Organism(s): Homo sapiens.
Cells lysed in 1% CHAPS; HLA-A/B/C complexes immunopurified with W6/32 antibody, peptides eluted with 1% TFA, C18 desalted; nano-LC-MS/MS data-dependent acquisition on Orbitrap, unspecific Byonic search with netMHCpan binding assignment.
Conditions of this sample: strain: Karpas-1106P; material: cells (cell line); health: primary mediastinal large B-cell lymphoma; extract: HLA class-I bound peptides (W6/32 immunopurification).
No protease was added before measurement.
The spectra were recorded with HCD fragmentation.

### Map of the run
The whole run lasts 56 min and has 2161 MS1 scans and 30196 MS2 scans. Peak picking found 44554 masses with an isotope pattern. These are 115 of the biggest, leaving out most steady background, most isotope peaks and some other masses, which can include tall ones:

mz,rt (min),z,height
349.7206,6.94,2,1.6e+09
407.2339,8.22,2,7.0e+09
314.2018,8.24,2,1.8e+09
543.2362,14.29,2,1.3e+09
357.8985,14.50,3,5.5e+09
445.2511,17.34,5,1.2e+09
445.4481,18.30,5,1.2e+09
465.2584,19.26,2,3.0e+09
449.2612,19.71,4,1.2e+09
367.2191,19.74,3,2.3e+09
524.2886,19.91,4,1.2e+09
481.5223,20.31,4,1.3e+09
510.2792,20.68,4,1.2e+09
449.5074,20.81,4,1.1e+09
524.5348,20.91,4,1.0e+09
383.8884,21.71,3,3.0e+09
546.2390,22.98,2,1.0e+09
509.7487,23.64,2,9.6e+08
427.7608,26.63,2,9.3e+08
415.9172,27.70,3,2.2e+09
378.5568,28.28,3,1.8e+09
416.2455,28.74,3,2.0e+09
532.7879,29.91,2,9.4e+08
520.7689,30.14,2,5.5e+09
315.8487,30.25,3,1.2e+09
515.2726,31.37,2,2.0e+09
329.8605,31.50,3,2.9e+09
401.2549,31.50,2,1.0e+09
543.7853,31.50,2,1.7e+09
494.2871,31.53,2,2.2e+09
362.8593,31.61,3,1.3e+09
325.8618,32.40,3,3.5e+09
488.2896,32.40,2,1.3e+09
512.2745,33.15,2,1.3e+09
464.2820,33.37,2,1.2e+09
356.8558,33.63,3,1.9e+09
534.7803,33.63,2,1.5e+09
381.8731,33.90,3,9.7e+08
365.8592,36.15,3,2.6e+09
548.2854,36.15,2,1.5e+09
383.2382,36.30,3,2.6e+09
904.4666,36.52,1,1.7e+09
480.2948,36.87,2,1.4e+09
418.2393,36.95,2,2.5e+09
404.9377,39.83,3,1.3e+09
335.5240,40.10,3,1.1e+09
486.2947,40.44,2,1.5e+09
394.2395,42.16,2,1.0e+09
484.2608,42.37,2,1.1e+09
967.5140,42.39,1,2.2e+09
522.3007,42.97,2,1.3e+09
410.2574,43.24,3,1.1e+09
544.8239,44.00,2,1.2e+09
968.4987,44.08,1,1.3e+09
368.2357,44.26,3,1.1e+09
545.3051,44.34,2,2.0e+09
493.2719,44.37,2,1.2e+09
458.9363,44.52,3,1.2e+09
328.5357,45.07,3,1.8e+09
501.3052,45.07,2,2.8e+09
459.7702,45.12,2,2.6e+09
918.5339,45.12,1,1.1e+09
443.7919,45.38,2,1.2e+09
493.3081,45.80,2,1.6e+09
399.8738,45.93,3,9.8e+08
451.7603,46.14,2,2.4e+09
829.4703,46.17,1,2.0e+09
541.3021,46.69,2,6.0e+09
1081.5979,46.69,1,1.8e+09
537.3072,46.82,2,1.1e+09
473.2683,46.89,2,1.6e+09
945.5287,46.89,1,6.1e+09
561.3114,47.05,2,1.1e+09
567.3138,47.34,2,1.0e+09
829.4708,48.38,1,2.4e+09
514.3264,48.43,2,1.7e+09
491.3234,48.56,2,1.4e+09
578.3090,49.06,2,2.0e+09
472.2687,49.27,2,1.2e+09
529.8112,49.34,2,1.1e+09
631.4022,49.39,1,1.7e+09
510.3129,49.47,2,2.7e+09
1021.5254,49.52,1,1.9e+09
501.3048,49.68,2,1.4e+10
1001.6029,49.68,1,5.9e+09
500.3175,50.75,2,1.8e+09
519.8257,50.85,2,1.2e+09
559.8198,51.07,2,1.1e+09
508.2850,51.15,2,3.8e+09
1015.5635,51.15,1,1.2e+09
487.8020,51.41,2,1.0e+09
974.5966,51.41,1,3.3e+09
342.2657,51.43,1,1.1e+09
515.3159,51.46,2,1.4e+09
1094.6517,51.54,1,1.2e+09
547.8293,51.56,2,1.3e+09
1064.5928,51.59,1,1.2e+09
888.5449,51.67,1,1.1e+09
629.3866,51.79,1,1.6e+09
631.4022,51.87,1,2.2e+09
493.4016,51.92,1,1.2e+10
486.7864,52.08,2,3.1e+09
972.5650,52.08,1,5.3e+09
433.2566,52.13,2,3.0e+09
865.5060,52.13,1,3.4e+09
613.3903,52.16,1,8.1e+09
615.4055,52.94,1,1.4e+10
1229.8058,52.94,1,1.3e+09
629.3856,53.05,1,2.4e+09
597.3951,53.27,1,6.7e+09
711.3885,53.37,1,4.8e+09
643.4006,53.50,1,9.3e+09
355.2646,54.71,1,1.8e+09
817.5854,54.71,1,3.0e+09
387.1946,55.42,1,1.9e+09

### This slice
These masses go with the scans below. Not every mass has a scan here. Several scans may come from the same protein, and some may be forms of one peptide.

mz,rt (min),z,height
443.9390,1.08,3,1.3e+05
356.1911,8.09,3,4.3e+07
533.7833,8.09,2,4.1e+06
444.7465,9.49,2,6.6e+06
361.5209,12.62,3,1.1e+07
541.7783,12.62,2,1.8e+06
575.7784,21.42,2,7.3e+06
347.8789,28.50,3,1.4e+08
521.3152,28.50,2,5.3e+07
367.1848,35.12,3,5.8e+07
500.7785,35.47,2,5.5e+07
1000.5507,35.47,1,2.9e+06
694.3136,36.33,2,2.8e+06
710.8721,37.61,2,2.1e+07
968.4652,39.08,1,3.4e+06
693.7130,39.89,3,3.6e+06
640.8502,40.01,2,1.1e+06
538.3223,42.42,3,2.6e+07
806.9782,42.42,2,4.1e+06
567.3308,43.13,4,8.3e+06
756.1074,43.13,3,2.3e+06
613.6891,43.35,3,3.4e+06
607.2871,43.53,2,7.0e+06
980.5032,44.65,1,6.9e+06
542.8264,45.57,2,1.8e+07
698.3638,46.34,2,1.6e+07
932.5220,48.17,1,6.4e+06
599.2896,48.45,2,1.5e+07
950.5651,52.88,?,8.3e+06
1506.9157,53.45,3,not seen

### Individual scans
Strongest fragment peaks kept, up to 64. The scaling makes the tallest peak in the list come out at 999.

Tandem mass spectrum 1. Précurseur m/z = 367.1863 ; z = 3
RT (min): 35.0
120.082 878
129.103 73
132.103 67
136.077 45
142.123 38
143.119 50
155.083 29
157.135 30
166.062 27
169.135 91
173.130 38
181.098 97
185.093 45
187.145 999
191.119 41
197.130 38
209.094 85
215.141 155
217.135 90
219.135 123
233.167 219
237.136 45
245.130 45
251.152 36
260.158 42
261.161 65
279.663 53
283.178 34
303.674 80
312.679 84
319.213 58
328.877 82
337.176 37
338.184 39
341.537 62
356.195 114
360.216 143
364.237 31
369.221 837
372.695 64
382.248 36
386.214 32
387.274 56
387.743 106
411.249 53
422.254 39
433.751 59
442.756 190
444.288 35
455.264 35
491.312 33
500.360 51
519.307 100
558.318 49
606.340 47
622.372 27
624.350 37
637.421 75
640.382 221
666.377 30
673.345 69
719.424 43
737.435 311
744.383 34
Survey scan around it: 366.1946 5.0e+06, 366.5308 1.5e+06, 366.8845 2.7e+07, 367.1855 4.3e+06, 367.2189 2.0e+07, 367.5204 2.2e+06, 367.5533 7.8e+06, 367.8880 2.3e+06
ID: no peptide assigned

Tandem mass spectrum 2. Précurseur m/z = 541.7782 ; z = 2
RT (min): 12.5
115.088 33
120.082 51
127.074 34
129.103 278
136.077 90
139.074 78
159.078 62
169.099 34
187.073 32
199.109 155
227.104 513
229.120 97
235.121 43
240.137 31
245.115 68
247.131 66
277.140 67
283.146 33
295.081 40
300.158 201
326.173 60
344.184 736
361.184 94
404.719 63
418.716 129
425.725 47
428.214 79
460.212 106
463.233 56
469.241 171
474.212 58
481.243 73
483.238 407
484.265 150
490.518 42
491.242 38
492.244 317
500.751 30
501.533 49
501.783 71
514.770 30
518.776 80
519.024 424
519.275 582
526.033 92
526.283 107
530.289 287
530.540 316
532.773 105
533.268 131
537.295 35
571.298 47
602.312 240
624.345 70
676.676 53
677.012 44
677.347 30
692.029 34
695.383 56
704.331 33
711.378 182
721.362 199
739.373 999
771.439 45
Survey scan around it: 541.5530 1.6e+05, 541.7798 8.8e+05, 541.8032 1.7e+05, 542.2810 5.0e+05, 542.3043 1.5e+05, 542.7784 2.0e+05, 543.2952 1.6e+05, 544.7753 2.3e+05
ID: DAMRKHPEV, 0.98
Assigned peaks:
y2: 247.131
y3: 344.184
y4: 481.243
y8^2: 484.265
b2: 187.073
b4: 474.212
b5: 602.312
b6: 739.373
b7^2: 418.716
b8^2: 483.238
y2-H2O: 229.120
y3-H2O: 326.173
y4-H2O: 463.233
b6-H2O: 721.362
b6-H2O^2: 361.184
a2: 159.078
a6: 711.378
precursor-H2O^2: 532.773
precursor-NH3^2: 533.268
int(PE-CO): 199.109
int(PE): 227.104
int(HP): 235.121

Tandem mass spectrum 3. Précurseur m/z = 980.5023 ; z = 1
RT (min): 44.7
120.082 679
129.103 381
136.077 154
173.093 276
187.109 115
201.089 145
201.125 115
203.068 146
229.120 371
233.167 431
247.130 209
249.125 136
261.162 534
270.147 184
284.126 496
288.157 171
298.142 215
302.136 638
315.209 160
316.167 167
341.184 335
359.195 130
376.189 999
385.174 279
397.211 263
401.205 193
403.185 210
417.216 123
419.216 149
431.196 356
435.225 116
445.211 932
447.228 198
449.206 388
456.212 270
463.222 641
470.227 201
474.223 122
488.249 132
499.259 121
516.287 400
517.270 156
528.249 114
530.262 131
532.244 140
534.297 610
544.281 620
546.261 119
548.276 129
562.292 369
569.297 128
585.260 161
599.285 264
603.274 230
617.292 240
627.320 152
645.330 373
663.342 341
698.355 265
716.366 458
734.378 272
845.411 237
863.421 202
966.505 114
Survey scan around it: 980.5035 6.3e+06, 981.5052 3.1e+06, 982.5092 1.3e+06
ID: FLDSVTAEV, 0.99
Assigned peaks:
y2: 247.130
y4: 419.216
b2: 261.162
b3: 376.189
b4: 463.222
b5: 562.292
b6: 663.342
b7: 734.378
b8: 863.421
y2-H2O: 229.120
y4-H2O: 401.205
b4-H2O: 445.211
b5-H2O: 544.281
b6-H2O: 645.330
b7-H2O: 716.366
b8-H2O: 845.411
a2: 233.167
a4: 435.225
a5: 534.297
int(TA): 173.093
int(SV): 187.109
int(AE): 201.089
int(VT): 201.125
int(DS): 203.068
int(SVT-H2O): 270.147
int(DSV-H2O): 284.126
int(SVT): 288.157
int(DSV): 302.136
int(SVTA): 359.195
int(DSVT): 403.185
F immonium: 120.082

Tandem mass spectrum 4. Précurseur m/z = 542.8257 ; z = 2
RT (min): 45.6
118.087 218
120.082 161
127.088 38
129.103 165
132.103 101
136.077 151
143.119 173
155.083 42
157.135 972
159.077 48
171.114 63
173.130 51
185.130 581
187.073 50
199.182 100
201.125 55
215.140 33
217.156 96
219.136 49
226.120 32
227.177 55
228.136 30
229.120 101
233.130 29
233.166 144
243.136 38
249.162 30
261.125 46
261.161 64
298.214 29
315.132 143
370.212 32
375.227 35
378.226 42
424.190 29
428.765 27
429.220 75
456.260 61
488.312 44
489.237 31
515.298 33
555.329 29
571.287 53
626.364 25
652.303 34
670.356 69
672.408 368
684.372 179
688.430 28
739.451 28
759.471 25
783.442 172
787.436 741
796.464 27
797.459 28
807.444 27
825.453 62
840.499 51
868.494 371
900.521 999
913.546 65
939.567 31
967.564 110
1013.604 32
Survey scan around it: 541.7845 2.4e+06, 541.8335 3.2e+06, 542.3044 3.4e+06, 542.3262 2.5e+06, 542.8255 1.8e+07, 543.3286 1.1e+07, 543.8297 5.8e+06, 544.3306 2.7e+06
ID: none found

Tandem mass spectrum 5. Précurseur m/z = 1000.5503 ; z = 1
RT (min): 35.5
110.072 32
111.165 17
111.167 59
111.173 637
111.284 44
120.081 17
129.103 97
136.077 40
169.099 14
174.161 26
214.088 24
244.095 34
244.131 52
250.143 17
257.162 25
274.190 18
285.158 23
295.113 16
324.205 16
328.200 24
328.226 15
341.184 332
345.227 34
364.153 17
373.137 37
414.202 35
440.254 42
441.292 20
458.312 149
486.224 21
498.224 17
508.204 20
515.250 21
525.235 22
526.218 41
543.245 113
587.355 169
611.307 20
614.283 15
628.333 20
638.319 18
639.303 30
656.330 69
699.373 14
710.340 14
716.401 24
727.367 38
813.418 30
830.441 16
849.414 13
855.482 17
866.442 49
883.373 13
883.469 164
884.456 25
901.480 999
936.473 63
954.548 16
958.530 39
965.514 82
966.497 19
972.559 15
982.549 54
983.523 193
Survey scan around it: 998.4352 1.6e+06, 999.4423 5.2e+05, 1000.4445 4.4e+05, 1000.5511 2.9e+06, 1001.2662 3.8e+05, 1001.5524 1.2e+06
ID: GLNEEIARV, 0.99
Assigned peaks:
y2: 274.190
y3: 345.227
y4: 458.312
y5: 587.355
y6: 716.401
y7: 830.441
b3: 285.158
b4: 414.202
b5: 543.245
b6: 656.330
b7: 727.367
b8: 883.469
y6-NH3: 699.373
y7-NH3: 813.418
b5-H2O: 525.235
b5-NH3: 526.218
b6-H2O: 638.319
b6-NH3: 639.303
b7-NH3: 710.340
b8-NH3: 866.442
a3: 257.162
a5: 515.250
a6: 628.333
precursor-NH3: 983.523
int(NEE): 373.137
int(LNEE): 486.224

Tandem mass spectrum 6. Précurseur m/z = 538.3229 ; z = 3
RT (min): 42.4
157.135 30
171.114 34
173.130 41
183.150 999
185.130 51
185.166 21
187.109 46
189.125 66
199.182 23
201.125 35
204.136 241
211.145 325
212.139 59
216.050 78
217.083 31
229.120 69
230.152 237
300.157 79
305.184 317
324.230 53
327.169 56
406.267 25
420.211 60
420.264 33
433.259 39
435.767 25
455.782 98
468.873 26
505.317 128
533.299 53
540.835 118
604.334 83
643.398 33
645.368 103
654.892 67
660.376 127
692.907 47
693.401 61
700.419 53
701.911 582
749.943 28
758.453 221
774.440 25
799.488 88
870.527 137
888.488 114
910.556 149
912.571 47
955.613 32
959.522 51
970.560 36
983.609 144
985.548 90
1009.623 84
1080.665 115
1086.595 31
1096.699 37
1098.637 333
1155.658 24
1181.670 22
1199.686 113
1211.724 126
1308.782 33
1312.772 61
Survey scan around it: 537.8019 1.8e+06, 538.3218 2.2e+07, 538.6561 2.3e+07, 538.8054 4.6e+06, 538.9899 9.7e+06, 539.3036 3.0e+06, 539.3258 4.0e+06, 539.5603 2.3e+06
ID: PILYRPVAVALDTKG, 0.99
Assigned peaks:
y2: 204.136
y3: 305.184
y4: 420.211
y5: 533.299
y6: 604.334
y8: 774.440
y10: 970.560
y12^2: 645.368
y13^2: 701.911
y14^2: 758.453
b2: 211.145
b3: 324.230
b5: 643.398
b7^2: 420.264
b8: 910.556
b8^2: 455.782
b9: 1009.623
b9^2: 505.317
b10: 1080.665
b10^2: 540.835
b12: 1308.782
b12^2: 654.892
y2-NH3: 187.109
y13-H2O^2: 692.907
y13-NH3^2: 693.401
y14-NH3^2: 749.943
a2: 183.150
int(AL-CO): 157.135
int(VA): 171.114
int(AL): 185.130
int(LD-CO): 201.125
int(TK-H2O): 212.139
int(DT): 217.083
int(LD): 229.120
int(TK): 230.152
int(ALD): 300.157
int(LYR): 433.259

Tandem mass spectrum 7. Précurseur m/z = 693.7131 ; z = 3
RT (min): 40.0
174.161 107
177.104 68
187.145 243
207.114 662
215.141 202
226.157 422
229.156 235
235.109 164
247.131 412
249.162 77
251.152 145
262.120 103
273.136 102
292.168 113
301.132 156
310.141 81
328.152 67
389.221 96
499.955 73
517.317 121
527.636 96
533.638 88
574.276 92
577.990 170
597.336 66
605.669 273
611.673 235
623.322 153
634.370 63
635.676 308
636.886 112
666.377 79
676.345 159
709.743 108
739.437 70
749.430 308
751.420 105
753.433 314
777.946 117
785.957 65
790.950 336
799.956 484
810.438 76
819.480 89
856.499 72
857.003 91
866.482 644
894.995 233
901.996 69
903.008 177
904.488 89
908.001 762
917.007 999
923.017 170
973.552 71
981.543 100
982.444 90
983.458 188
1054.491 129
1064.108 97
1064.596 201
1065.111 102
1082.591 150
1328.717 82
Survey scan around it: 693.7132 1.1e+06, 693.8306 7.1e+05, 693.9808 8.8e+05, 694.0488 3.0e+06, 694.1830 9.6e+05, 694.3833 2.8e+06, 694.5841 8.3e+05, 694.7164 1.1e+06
ID: SFPKYKPSSLRTLPETLD, 0.90
Assigned peaks:
y2: 247.131
y5: 574.276
y12: 1328.717
y14^2: 810.438
y16^2: 923.017
b2: 235.109
b5: 623.322
b6: 751.420
b13^2: 753.433
b15^2: 866.482
b16^2: 917.007
b17^2: 973.552
b16-H2O^2: 908.001
a2: 207.114
int(PET-H2O): 310.141
int(PET): 328.152
int(PKY): 389.221
int(PKYK): 517.317

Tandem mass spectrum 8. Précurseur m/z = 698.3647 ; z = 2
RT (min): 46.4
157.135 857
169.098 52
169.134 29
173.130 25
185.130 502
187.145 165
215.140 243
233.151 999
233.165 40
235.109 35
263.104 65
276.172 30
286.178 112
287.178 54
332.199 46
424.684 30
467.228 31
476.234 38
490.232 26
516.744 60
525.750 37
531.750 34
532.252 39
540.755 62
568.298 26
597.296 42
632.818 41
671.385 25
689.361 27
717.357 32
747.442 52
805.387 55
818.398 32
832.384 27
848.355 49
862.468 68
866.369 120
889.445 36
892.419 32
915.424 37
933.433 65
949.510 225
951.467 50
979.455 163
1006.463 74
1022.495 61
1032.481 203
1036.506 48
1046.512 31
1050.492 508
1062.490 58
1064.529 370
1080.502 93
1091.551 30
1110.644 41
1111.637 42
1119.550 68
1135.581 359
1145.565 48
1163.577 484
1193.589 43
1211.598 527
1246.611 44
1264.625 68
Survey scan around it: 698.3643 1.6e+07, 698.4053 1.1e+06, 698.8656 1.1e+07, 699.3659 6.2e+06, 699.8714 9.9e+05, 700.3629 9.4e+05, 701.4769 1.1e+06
ID: ALFDSDRSGTITL, 0.99
Assigned peaks:
y2: 233.151
y7: 747.442
y8: 862.468
y9: 949.510
y10: 1064.529
y11: 1211.598
b2: 185.130
b3: 332.199
b7: 805.387
b8: 892.419
b10: 1050.492
b10^2: 525.750
b11: 1163.577
b12: 1264.625
b12^2: 632.818
y2-H2O: 215.140
y10-H2O: 1046.512
y11-H2O: 1193.589
y11-H2O^2: 597.296
b10-H2O: 1032.481
b10-H2O^2: 516.744
b11-H2O: 1145.565
b12-H2O: 1246.611
a2: 157.135
a10: 1022.495
a11: 1135.581
precursor-H2O^2: 689.361
int(FD-CO): 235.109
int(FD): 263.104

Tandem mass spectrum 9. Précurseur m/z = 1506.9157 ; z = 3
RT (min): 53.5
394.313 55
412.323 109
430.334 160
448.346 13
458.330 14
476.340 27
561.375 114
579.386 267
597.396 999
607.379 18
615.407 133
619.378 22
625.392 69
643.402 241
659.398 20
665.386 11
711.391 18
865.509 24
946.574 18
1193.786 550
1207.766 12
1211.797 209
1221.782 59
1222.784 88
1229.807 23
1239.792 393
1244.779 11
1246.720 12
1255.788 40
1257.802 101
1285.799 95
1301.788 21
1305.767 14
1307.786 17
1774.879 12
ID: unidentified

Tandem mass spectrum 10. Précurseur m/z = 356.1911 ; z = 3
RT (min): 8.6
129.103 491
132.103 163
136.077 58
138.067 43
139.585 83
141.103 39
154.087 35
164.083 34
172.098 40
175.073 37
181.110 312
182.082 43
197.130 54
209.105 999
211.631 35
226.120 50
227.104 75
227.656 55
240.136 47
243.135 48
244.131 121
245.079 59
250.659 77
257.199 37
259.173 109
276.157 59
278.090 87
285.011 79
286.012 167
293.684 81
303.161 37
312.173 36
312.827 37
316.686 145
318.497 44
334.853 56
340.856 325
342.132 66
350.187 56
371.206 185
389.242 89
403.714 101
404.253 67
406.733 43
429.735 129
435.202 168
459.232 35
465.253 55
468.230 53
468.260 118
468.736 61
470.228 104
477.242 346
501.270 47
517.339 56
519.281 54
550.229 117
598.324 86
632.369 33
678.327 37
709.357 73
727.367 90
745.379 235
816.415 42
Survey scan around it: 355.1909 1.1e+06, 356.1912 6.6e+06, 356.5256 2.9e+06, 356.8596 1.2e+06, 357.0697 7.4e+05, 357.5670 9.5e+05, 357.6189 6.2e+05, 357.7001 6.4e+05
ID: HAPEDKKEI, 0.99
Assigned peaks:
y1: 132.103
y3: 389.242
y4: 517.339
y4^2: 259.173
y5: 632.369
y5^2: 316.686
y7^2: 429.735
y8^2: 465.253
b2: 209.105
b4: 435.202
b5: 550.229
b6: 678.327
b7^2: 403.714
y2-H2O: 243.135
y4-NH3^2: 250.659
b8-H2O^2: 459.232
a2: 181.110
precursor-H2O^3: 350.187
int(PE): 227.104
int(DK): 244.131
int(ED): 245.079
int(KK): 257.199
int(PED): 342.132
int(PEDK): 470.228
int(EDKK): 501.270
int(PEDKK): 598.324
int(PEDKKE): 727.367

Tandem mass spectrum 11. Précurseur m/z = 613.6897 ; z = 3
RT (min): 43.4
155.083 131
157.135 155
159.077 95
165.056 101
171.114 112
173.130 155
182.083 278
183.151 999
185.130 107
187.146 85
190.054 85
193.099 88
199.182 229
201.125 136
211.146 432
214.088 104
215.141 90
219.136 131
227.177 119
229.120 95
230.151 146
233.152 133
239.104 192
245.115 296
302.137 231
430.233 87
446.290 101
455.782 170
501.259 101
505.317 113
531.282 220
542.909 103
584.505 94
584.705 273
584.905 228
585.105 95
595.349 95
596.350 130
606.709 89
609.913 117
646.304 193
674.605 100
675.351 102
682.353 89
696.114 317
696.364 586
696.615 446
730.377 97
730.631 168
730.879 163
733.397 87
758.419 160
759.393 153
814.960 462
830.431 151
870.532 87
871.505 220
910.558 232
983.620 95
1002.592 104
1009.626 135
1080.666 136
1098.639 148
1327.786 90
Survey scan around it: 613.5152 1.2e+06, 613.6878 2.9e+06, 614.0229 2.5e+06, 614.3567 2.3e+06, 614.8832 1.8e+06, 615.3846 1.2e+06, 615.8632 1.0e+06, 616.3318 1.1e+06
Relative to scan 6, the neutral mass is about 226.10 Da heavier. The peaks in common include scan 6's b2, b8, b8^2, b9, b9^2 and b10. Moved by the same mass: that scan's y2 to 430.233 (y4 here), y3 to 531.282 (y5 here), y4 to 646.304 (y6 here), y5 to 759.393 (y7 here), y6 to 830.431 (y8 here).
ID: PILYRPVAVALDTKGPE, 0.99
Assigned peaks:
y2: 245.115
y3: 302.137
y4: 430.233
y5: 531.282
y6: 646.304
y7: 759.393
y8: 830.431
y14^2: 758.419
y15^2: 814.960
y16^2: 871.505
b2: 211.146
b8: 910.558
b8^2: 455.782
b9: 1009.626
b9^2: 505.317
b10: 1080.666
a2: 183.151

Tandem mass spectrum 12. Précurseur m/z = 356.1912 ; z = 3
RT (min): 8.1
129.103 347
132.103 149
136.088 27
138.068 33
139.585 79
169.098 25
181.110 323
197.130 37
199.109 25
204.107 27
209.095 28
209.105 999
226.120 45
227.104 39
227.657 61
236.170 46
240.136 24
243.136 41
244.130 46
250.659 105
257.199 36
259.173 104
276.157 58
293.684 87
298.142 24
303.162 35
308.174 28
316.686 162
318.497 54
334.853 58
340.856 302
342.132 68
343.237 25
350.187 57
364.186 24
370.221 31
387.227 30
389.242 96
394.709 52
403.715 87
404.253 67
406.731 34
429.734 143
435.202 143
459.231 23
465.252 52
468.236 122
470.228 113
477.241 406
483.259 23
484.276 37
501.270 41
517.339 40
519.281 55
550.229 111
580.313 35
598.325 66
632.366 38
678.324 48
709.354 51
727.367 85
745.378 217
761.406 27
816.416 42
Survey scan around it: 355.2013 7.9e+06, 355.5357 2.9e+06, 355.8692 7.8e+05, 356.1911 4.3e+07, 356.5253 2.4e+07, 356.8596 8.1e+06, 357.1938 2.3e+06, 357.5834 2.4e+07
Same precursor as scan 10. The peaks in common include scan 10's y1, y3, y4, y4^2, y5, y5^2, y7^2 and y8^2.
ID: HAPEDKKEI, 0.99
Assigned peaks:
y1: 132.103
y3: 389.242
y4: 517.339
y4^2: 259.173
y5: 632.366
y5^2: 316.686
y6: 761.406
y7^2: 429.734
y8^2: 465.252
b2: 209.105
b4: 435.202
b5: 550.229
b6: 678.324
b7^2: 403.715
b8^2: 468.236
y2-H2O: 243.136
y4-NH3^2: 250.659
y5-NH3^2: 308.174
b7-H2O^2: 394.709
b8-H2O^2: 459.231
a2: 181.110
precursor-H2O^3: 350.187
int(AP): 169.098
int(PE-CO): 199.109
int(PE-H2O): 209.095
int(PE): 227.104
int(DK): 244.130
int(KK): 257.199
int(APE): 298.142
int(PED): 342.132
int(PEDK): 470.228
int(EDKK): 501.270
int(PEDKK): 598.325
int(PEDKKE): 727.367

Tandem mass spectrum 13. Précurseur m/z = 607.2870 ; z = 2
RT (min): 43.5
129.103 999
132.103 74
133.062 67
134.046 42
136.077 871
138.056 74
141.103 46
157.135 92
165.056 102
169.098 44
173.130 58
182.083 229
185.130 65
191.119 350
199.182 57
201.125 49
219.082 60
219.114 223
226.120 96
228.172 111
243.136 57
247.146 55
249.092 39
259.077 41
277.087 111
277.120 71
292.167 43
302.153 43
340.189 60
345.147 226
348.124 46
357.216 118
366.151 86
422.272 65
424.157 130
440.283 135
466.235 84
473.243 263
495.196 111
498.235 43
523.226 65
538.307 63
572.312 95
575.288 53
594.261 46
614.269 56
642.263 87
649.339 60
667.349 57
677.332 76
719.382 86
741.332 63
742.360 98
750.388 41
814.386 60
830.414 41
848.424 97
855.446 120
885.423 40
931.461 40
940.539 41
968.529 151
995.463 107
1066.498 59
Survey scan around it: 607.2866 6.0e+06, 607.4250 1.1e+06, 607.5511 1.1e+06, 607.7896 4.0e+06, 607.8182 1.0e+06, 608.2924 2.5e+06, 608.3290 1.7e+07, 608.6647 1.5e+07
ID: FAM[Oxidation]EFVKYY, 0.99
Assigned peaks:
y1: 182.083
y2: 345.147
y3: 473.243
y4: 572.312
y5: 719.382
y6: 848.424
y7: 995.463
y7^2: 498.235
y8: 1066.498
b2: 219.114
b3: 366.151
b4: 495.196
b5: 642.263
b6: 741.332
y6-H2O: 830.414
y7-CH4SO: 931.461
y7-CH4SO^2: 466.235
b3-CH4SO: 302.153
b6-CH4SO: 677.332
a2: 191.119
a5: 614.269
precursor-CH4SO^2: 575.288
int(AM[Oxidation]): 219.082
int(VK): 228.172
int(FV): 247.146
int(M[Oxidation]E-CO): 249.092
int(M[Oxidation]E-H2O): 259.077
int(M[Oxidation]E): 277.087
int(EF): 277.120
int(KY): 292.167
int(AM[Oxidation]E): 348.124
int(M[Oxidation]EF): 424.157
int(M[Oxidation]EFV): 523.226
int(FVKY): 538.307
Y immonium: 136.077

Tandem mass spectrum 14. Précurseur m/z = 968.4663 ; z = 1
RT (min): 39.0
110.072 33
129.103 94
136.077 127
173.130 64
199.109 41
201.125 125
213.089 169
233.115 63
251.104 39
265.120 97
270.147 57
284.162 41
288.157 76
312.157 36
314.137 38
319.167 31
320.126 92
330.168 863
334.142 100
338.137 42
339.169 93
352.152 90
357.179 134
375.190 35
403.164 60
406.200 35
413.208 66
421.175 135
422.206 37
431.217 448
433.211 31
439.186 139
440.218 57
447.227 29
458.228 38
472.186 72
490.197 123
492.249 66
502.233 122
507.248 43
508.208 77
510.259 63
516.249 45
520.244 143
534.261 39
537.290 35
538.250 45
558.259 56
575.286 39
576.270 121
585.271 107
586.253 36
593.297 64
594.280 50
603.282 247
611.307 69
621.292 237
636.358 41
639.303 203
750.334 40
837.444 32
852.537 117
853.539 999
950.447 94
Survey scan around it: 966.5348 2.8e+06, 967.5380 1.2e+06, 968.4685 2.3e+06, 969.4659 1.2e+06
ID: SLSSYTPDV, 0.98
Assigned peaks:
y2: 233.115
y3: 330.168
y4: 431.217
y5: 594.280
b2: 201.125
b3: 288.157
b4: 375.190
b5: 538.250
b6: 639.303
y3-H2O: 312.157
y4-H2O: 413.208
y5-H2O: 576.270
y7-H2O: 750.334
b4-H2O: 357.179
b5-H2O: 520.244
b6-H2O: 621.292
a2: 173.130
a5: 510.259
a6: 611.307
precursor-H2O: 950.447
int(TP): 199.109
int(PD): 213.089
int(SY): 251.104
int(YT): 265.120
int(TPD): 314.137
int(SSY-H2O): 320.126
int(SYT-H2O): 334.142
int(SSY): 338.137
int(SYT): 352.152
int(SSYT): 439.186
Y immonium: 136.077

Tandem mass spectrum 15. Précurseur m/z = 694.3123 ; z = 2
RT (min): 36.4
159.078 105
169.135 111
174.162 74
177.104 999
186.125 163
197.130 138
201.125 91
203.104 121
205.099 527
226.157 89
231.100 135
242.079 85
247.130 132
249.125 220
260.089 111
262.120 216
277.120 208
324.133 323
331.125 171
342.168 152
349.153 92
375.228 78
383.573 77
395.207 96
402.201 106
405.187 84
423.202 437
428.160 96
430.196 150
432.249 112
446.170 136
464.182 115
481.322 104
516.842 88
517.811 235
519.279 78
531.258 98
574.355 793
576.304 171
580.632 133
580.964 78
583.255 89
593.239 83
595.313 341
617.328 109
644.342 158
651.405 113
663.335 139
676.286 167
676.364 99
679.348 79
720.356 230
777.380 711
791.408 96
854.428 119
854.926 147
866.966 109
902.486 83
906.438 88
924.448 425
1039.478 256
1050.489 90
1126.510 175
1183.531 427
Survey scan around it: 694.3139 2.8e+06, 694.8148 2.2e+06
ID: GFGSDFGGSGSGKLD, 0.99
Assigned peaks:
y2: 247.130
y3: 375.228
y4: 432.249
y5: 519.279
y6: 576.304
y7: 663.335
y8: 720.356
y9: 777.380
y10: 924.448
y11: 1039.478
y12: 1126.510
y13: 1183.531
b2: 205.099
b3: 262.120
b4: 349.153
b5: 464.182
y10-H2O: 906.438
b5-H2O: 446.170
b6-H2O: 593.239
a2: 177.104
int(GK): 186.125
int(GSD-H2O): 242.079
int(GSD): 260.089

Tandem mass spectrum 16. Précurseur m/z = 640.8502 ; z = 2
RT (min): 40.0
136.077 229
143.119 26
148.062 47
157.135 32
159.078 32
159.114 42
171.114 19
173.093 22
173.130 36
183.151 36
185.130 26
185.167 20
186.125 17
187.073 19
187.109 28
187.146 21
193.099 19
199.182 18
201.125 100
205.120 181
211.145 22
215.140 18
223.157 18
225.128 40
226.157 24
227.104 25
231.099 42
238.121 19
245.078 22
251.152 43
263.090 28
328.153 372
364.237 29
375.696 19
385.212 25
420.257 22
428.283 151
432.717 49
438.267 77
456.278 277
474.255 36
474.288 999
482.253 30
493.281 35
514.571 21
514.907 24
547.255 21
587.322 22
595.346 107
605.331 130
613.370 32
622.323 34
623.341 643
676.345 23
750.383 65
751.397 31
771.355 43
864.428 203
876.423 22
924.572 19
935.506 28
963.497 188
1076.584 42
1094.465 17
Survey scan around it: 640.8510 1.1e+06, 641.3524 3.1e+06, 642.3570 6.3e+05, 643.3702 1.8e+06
ID: HLIEEQNVISV, 0.99
Assigned peaks:
y2: 205.120
b2: 251.152
b3: 364.237
b4: 493.281
b5: 622.323
b6: 750.383
b6^2: 375.696
b7: 864.428
b7^2: 432.717
b8: 963.497
b8^2: 482.253
b9: 1076.584
y2-H2O: 187.109
a2: 223.157
a8: 935.506

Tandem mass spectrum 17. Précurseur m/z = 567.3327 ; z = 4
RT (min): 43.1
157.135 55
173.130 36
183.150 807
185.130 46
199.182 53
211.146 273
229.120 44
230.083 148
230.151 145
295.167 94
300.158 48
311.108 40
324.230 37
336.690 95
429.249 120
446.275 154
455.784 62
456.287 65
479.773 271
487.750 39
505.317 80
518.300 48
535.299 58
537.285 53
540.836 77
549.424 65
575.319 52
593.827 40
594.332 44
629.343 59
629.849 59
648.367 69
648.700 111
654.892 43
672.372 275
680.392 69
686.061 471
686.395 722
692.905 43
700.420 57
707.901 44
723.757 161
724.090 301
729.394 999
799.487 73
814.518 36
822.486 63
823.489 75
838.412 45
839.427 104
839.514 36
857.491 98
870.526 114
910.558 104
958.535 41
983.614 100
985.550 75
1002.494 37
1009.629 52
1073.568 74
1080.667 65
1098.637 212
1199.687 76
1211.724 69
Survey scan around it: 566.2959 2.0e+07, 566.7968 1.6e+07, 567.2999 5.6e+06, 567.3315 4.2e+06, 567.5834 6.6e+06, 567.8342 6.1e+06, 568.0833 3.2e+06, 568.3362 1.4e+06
Relative to scan 11, this peptide measures about 427.25 Da heavier. The peaks in common include that scan's b2, b8, b8^2, b9, b9^2 and b10. Moved by the same mass: scan 11's y2 to 672.372 (y6 here), y3 to 729.394 (y7 here), y4 to 857.491 (y8 here), y5 to 958.535 (y9 here), y6 to 1073.568 (y10 here).
ID: PILYRPVAVALDTKGPEIRTG, 0.99
Assigned peaks:
y4: 446.275
y5: 575.319
y6: 672.372
y6^2: 336.690
y7: 729.394
y8: 857.491
y8^2: 429.249
y9: 958.535
y9^2: 479.773
y10: 1073.568
y10^2: 537.285
y11^2: 593.827
y12^2: 629.343
y18^3: 648.367
y19^3: 686.061
y20^3: 723.757
b2: 211.146
b3: 324.230
b7: 839.514
b8: 910.558
b8^2: 455.784
b9: 1009.629
b9^2: 505.317
b10: 1080.667
b10^2: 540.836
b12^2: 654.892
b7-NH3: 822.486
a2: 183.150
int(AL-CO): 157.135
int(AL): 185.130
int(LD): 229.120
int(TK): 230.151
int(ALD): 300.158
b8^2 13C: 456.287
y11^2 13C: 594.332
y12^2 13C: 629.849
y18^3 13C: 648.700
y19^3 13C: 686.395
y20^3 13C: 724.090

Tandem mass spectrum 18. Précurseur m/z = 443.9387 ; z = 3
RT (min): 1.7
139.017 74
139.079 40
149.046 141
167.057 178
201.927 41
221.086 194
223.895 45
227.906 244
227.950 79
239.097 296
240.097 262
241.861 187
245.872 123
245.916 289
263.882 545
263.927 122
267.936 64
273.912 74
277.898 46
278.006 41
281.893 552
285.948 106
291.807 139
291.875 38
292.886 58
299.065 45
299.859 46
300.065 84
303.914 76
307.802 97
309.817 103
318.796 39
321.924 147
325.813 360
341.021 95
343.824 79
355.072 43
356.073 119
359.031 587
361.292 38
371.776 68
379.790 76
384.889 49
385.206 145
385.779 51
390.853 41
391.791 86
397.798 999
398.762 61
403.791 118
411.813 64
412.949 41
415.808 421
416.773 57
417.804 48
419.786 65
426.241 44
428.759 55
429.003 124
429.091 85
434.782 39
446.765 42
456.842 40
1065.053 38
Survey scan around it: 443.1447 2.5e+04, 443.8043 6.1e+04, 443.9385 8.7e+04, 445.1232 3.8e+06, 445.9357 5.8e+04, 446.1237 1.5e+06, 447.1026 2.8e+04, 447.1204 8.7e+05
ID: no confident match

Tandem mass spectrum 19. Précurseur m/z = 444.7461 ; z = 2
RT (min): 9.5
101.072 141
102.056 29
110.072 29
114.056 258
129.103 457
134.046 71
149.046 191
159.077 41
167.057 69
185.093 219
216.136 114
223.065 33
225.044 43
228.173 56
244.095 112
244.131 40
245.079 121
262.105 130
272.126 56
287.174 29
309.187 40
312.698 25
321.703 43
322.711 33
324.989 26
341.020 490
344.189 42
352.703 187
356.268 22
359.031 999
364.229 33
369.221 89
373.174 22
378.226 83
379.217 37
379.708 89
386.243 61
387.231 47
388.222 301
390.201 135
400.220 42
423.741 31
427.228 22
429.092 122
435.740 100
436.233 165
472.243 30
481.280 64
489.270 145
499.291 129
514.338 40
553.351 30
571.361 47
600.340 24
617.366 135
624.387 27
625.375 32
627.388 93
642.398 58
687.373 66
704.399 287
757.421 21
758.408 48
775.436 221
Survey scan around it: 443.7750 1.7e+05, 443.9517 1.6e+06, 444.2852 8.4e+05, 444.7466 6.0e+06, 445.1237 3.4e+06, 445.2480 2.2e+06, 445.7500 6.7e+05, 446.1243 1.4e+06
ID: [Acetyl]-AASKVKQD, 0.99
Assigned peaks:
y1: 134.046
y2: 262.105
y3: 390.201
y4: 489.270
y5: 617.366
y5^2: 309.187
y6: 704.399
y6^2: 352.703
y7: 775.436
y7^2: 388.222
b1: 114.056
b2: 185.093
b3: 272.126
b4: 400.220
b5: 499.291
b6: 627.388
b7^2: 378.226
y2-H2O: 244.095
y2-NH3: 245.079
y3-NH3: 373.174
y4-NH3: 472.243
y5-NH3: 600.340
y6-NH3: 687.373
y6-NH3^2: 344.189
y7-H2O: 757.421
y7-NH3: 758.408
y7-H2O^2: 379.217
y7-NH3^2: 379.708
b5-H2O: 481.280
b7-H2O^2: 369.221
a3: 244.131
precursor-H2O^2: 435.740
precursor-NH3^2: 436.233
int(AS): 159.077
int(SK): 216.136
int(KV): 228.173
int(ASK): 287.174
int(KVK): 356.268
int(ASKV): 386.243
Q immonium: 101.072

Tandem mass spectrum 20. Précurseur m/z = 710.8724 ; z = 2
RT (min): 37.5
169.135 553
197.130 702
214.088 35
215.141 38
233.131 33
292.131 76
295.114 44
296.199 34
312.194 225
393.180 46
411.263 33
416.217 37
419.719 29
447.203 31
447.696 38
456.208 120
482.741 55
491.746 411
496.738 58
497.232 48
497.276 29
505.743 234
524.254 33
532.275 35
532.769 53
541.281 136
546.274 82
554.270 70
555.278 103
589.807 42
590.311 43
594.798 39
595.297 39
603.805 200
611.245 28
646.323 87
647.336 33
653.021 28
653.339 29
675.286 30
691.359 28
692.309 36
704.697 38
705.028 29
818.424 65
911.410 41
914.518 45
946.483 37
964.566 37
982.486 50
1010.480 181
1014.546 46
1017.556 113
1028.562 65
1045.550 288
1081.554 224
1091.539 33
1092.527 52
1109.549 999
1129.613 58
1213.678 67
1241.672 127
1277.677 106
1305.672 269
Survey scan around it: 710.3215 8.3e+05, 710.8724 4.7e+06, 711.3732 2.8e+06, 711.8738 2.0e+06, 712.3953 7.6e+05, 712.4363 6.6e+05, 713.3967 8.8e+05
ID: SGFTNTM[Oxidation]RVVPVP, 0.99
Assigned peaks:
y2: 215.141
y3: 312.194
y4: 411.263
y8: 914.518
y9: 1028.562
y10: 1129.613
b3: 292.131
b4: 393.180
b8: 911.410
b8^2: 456.208
b9: 1010.480
b9^2: 505.743
b10: 1109.549
b10^2: 555.278
b11^2: 603.805
b12: 1305.672
b12^2: 653.339
y2-H2O: 197.130
y9-CH4SO: 964.566
b8-H2O^2: 447.203
b8-NH3^2: 447.696
b9-CH4SO: 946.483
b9-H2O^2: 496.738
b9-NH3^2: 497.232
b10-CH4SO: 1045.550
b10-H2O: 1091.539
b10-NH3: 1092.527
b10-H2O^2: 546.274
b11-H2O^2: 594.798
b11-NH3^2: 595.297
b12-CH4SO: 1241.672
a9: 982.486
a10: 1081.554
a12: 1277.677
int(VVP): 296.199

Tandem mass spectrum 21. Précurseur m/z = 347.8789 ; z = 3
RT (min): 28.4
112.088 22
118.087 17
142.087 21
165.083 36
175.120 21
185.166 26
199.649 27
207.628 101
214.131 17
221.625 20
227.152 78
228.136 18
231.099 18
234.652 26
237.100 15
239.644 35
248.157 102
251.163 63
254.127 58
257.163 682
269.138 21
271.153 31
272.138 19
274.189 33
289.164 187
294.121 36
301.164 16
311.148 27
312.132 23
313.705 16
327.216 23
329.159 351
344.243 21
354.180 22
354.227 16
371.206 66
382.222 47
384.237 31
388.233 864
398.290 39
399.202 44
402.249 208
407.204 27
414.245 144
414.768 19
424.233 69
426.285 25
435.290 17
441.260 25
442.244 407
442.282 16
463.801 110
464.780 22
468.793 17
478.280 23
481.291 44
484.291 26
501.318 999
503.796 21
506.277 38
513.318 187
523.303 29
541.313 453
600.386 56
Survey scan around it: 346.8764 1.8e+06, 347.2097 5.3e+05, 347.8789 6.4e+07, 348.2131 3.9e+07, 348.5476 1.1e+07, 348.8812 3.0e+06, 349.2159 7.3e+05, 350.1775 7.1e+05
ID: DGRLVINRV, 0.99
Assigned peaks:
y1: 118.087
y2: 274.189
y3: 388.233
y4: 501.318
y4^2: 251.163
y5: 600.386
y7^2: 435.290
y8^2: 463.801
b3: 329.159
b3^2: 165.083
b4: 442.244
b4^2: 221.625
b5: 541.313
y2-NH3: 257.163
y3-NH3: 371.206
y4-NH3: 484.291
b3-H2O: 311.148
b3-NH3: 312.132
b4-H2O: 424.233
b5-H2O: 523.303
a3: 301.164
a4: 414.245
a5: 513.318
int(GR): 214.131
int(IN): 228.136
int(NR): 271.153
int(GRL): 327.216
int(INR): 384.237
int(GRLV): 426.285
R-NH3 immonium: 112.088

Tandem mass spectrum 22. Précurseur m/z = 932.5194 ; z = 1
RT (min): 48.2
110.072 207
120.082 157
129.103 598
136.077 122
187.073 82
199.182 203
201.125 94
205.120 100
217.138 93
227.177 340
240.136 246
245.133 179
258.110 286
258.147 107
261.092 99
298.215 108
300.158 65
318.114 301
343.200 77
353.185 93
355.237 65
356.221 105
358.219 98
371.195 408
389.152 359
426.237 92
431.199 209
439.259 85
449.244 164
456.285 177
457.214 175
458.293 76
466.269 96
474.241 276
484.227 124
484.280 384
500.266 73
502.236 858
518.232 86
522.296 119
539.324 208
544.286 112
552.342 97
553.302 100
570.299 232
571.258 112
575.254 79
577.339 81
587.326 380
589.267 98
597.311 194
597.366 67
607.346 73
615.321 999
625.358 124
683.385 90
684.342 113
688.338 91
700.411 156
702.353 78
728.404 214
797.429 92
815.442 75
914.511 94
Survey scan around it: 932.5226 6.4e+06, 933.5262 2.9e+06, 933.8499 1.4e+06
ID: ILAGEMLSV, 0.99
Assigned peaks:
y2: 205.120
y4: 449.244
b2: 227.177
b3: 298.215
b4: 355.237
b5: 484.280
b6: 615.321
b7: 728.404
b8: 815.442
y7-H2O: 688.338
b5-H2O: 466.269
b6-H2O: 597.311
b8-H2O: 797.429
a2: 199.182
a5: 456.285
a6: 587.326
a7: 700.411
precursor-H2O: 914.511
int(AGE): 258.110
int(GEM): 318.114
int(LAGE): 371.195
int(AGEM): 389.152
int(GEML): 431.199

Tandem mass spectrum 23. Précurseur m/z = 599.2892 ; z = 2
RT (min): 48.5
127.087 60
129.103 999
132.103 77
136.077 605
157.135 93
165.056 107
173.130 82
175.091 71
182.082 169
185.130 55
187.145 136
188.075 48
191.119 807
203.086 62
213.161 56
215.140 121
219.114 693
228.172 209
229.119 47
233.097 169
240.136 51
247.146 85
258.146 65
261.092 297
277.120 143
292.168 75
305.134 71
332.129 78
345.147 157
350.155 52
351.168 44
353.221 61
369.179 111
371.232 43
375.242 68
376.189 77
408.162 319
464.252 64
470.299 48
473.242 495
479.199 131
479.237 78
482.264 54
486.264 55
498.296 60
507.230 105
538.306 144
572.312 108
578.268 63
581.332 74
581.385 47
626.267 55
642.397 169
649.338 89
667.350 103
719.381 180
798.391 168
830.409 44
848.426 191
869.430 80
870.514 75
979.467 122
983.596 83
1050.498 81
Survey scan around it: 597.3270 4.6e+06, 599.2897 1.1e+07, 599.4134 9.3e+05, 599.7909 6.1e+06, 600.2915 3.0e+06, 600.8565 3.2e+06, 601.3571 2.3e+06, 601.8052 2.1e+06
Compared with scan 13, this peptide measures about 16.00 Da lighter. The peaks in common include that scan's b2, y1, y2, y3, y4, y5 and y6. Moved by the same mass: that scan's b3 to 350.155, b4 to 479.199, b5 to 626.267, y7 to 979.467, y8 to 1050.498.
ID: FAMEFVKYY, 0.99
Assigned peaks:
y1: 182.082
y2: 345.147
y3: 473.242
y4: 572.312
y5: 719.381
y6: 848.426
y7: 979.467
y8: 1050.498
b2: 219.114
b3: 350.155
b4: 479.199
b5: 626.267
y6-H2O: 830.409
a2: 191.119
int(AM-CO): 175.091
int(AM): 203.086
int(VK): 228.172
int(ME-CO): 233.097
int(FV): 247.146
int(ME): 261.092
int(EF): 277.120
int(KY): 292.168
int(AME): 332.129
int(FVK): 375.242
int(EFV): 376.189
int(MEF): 408.162
int(MEFV): 507.230
int(FVKY): 538.306
Y immonium: 136.077

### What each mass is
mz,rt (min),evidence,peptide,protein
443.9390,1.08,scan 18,unlabelled,-
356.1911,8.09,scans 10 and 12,HAPEDKKEI,ACLY
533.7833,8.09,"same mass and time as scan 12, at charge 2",HAPEDKKEI,ACLY
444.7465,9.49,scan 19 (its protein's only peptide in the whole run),[Acetyl]-AASKVKQD,NDUFA13 (rests on one peptide)
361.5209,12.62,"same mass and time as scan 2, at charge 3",DAMRKHPEV,ACLY
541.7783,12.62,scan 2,DAMRKHPEV,ACLY
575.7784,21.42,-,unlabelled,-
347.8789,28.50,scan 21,DGRLVINRV,EIPR1
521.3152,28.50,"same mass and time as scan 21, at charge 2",DGRLVINRV,EIPR1
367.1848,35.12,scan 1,unlabelled,-
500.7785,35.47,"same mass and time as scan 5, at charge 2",GLNEEIARV,NDC80
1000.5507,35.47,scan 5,GLNEEIARV,NDC80
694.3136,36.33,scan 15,GFGSDFGGSGSGKLD,TIMM13
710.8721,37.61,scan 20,SGFTNTM[Oxidation]RVVPVP,PKM
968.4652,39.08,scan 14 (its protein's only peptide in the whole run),SLSSYTPDV,SENP1 (rests on one peptide)
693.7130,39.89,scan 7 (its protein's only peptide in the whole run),SFPKYKPSSLRTLPETLD,NDUFB4 (rests on one peptide)
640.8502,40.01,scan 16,HLIEEQNVISV,UBR1
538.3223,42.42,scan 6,PILYRPVAVALDTKG,PKM
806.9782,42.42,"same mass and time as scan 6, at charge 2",PILYRPVAVALDTKG,PKM
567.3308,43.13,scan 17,PILYRPVAVALDTKGPEIRTG,PKM
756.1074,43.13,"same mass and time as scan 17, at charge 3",PILYRPVAVALDTKGPEIRTG,PKM
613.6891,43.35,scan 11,PILYRPVAVALDTKGPE,PKM
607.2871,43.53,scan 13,FAM[Oxidation]EFVKYY,UBR1
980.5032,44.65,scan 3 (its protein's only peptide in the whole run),FLDSVTAEV,MANBA (rests on one peptide)
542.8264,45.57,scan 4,unlabelled,-
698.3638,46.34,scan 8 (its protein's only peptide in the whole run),ALFDSDRSGTITL,NOX5 (rests on one peptide)
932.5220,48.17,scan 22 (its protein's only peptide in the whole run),ILAGEMLSV,CCT3 (rests on one peptide)
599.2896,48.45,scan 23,FAMEFVKYY,UBR1
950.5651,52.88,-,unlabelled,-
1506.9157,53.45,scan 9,unlabelled,-

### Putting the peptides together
- Scans 2, 10 and 12: 2 peptides of ATP-citrate synthase (ACLY, P53396). These scans cover residues 172-180 and 558-566 of its 1101 residues.
- Scans 6, 11, 17 and 20: 4 peptides of Pyruvate kinase PKM (PKM, P14618). These scans cover residues 102-122 and 519-531 of its 531 residues.
- Scans 13, 16 and 23: 2 peptides of E3 ubiquitin-protein ligase UBR1 (UBR1, Q8IWV7). These scans cover residues 388-396 and 430-440 of its 1749 residues.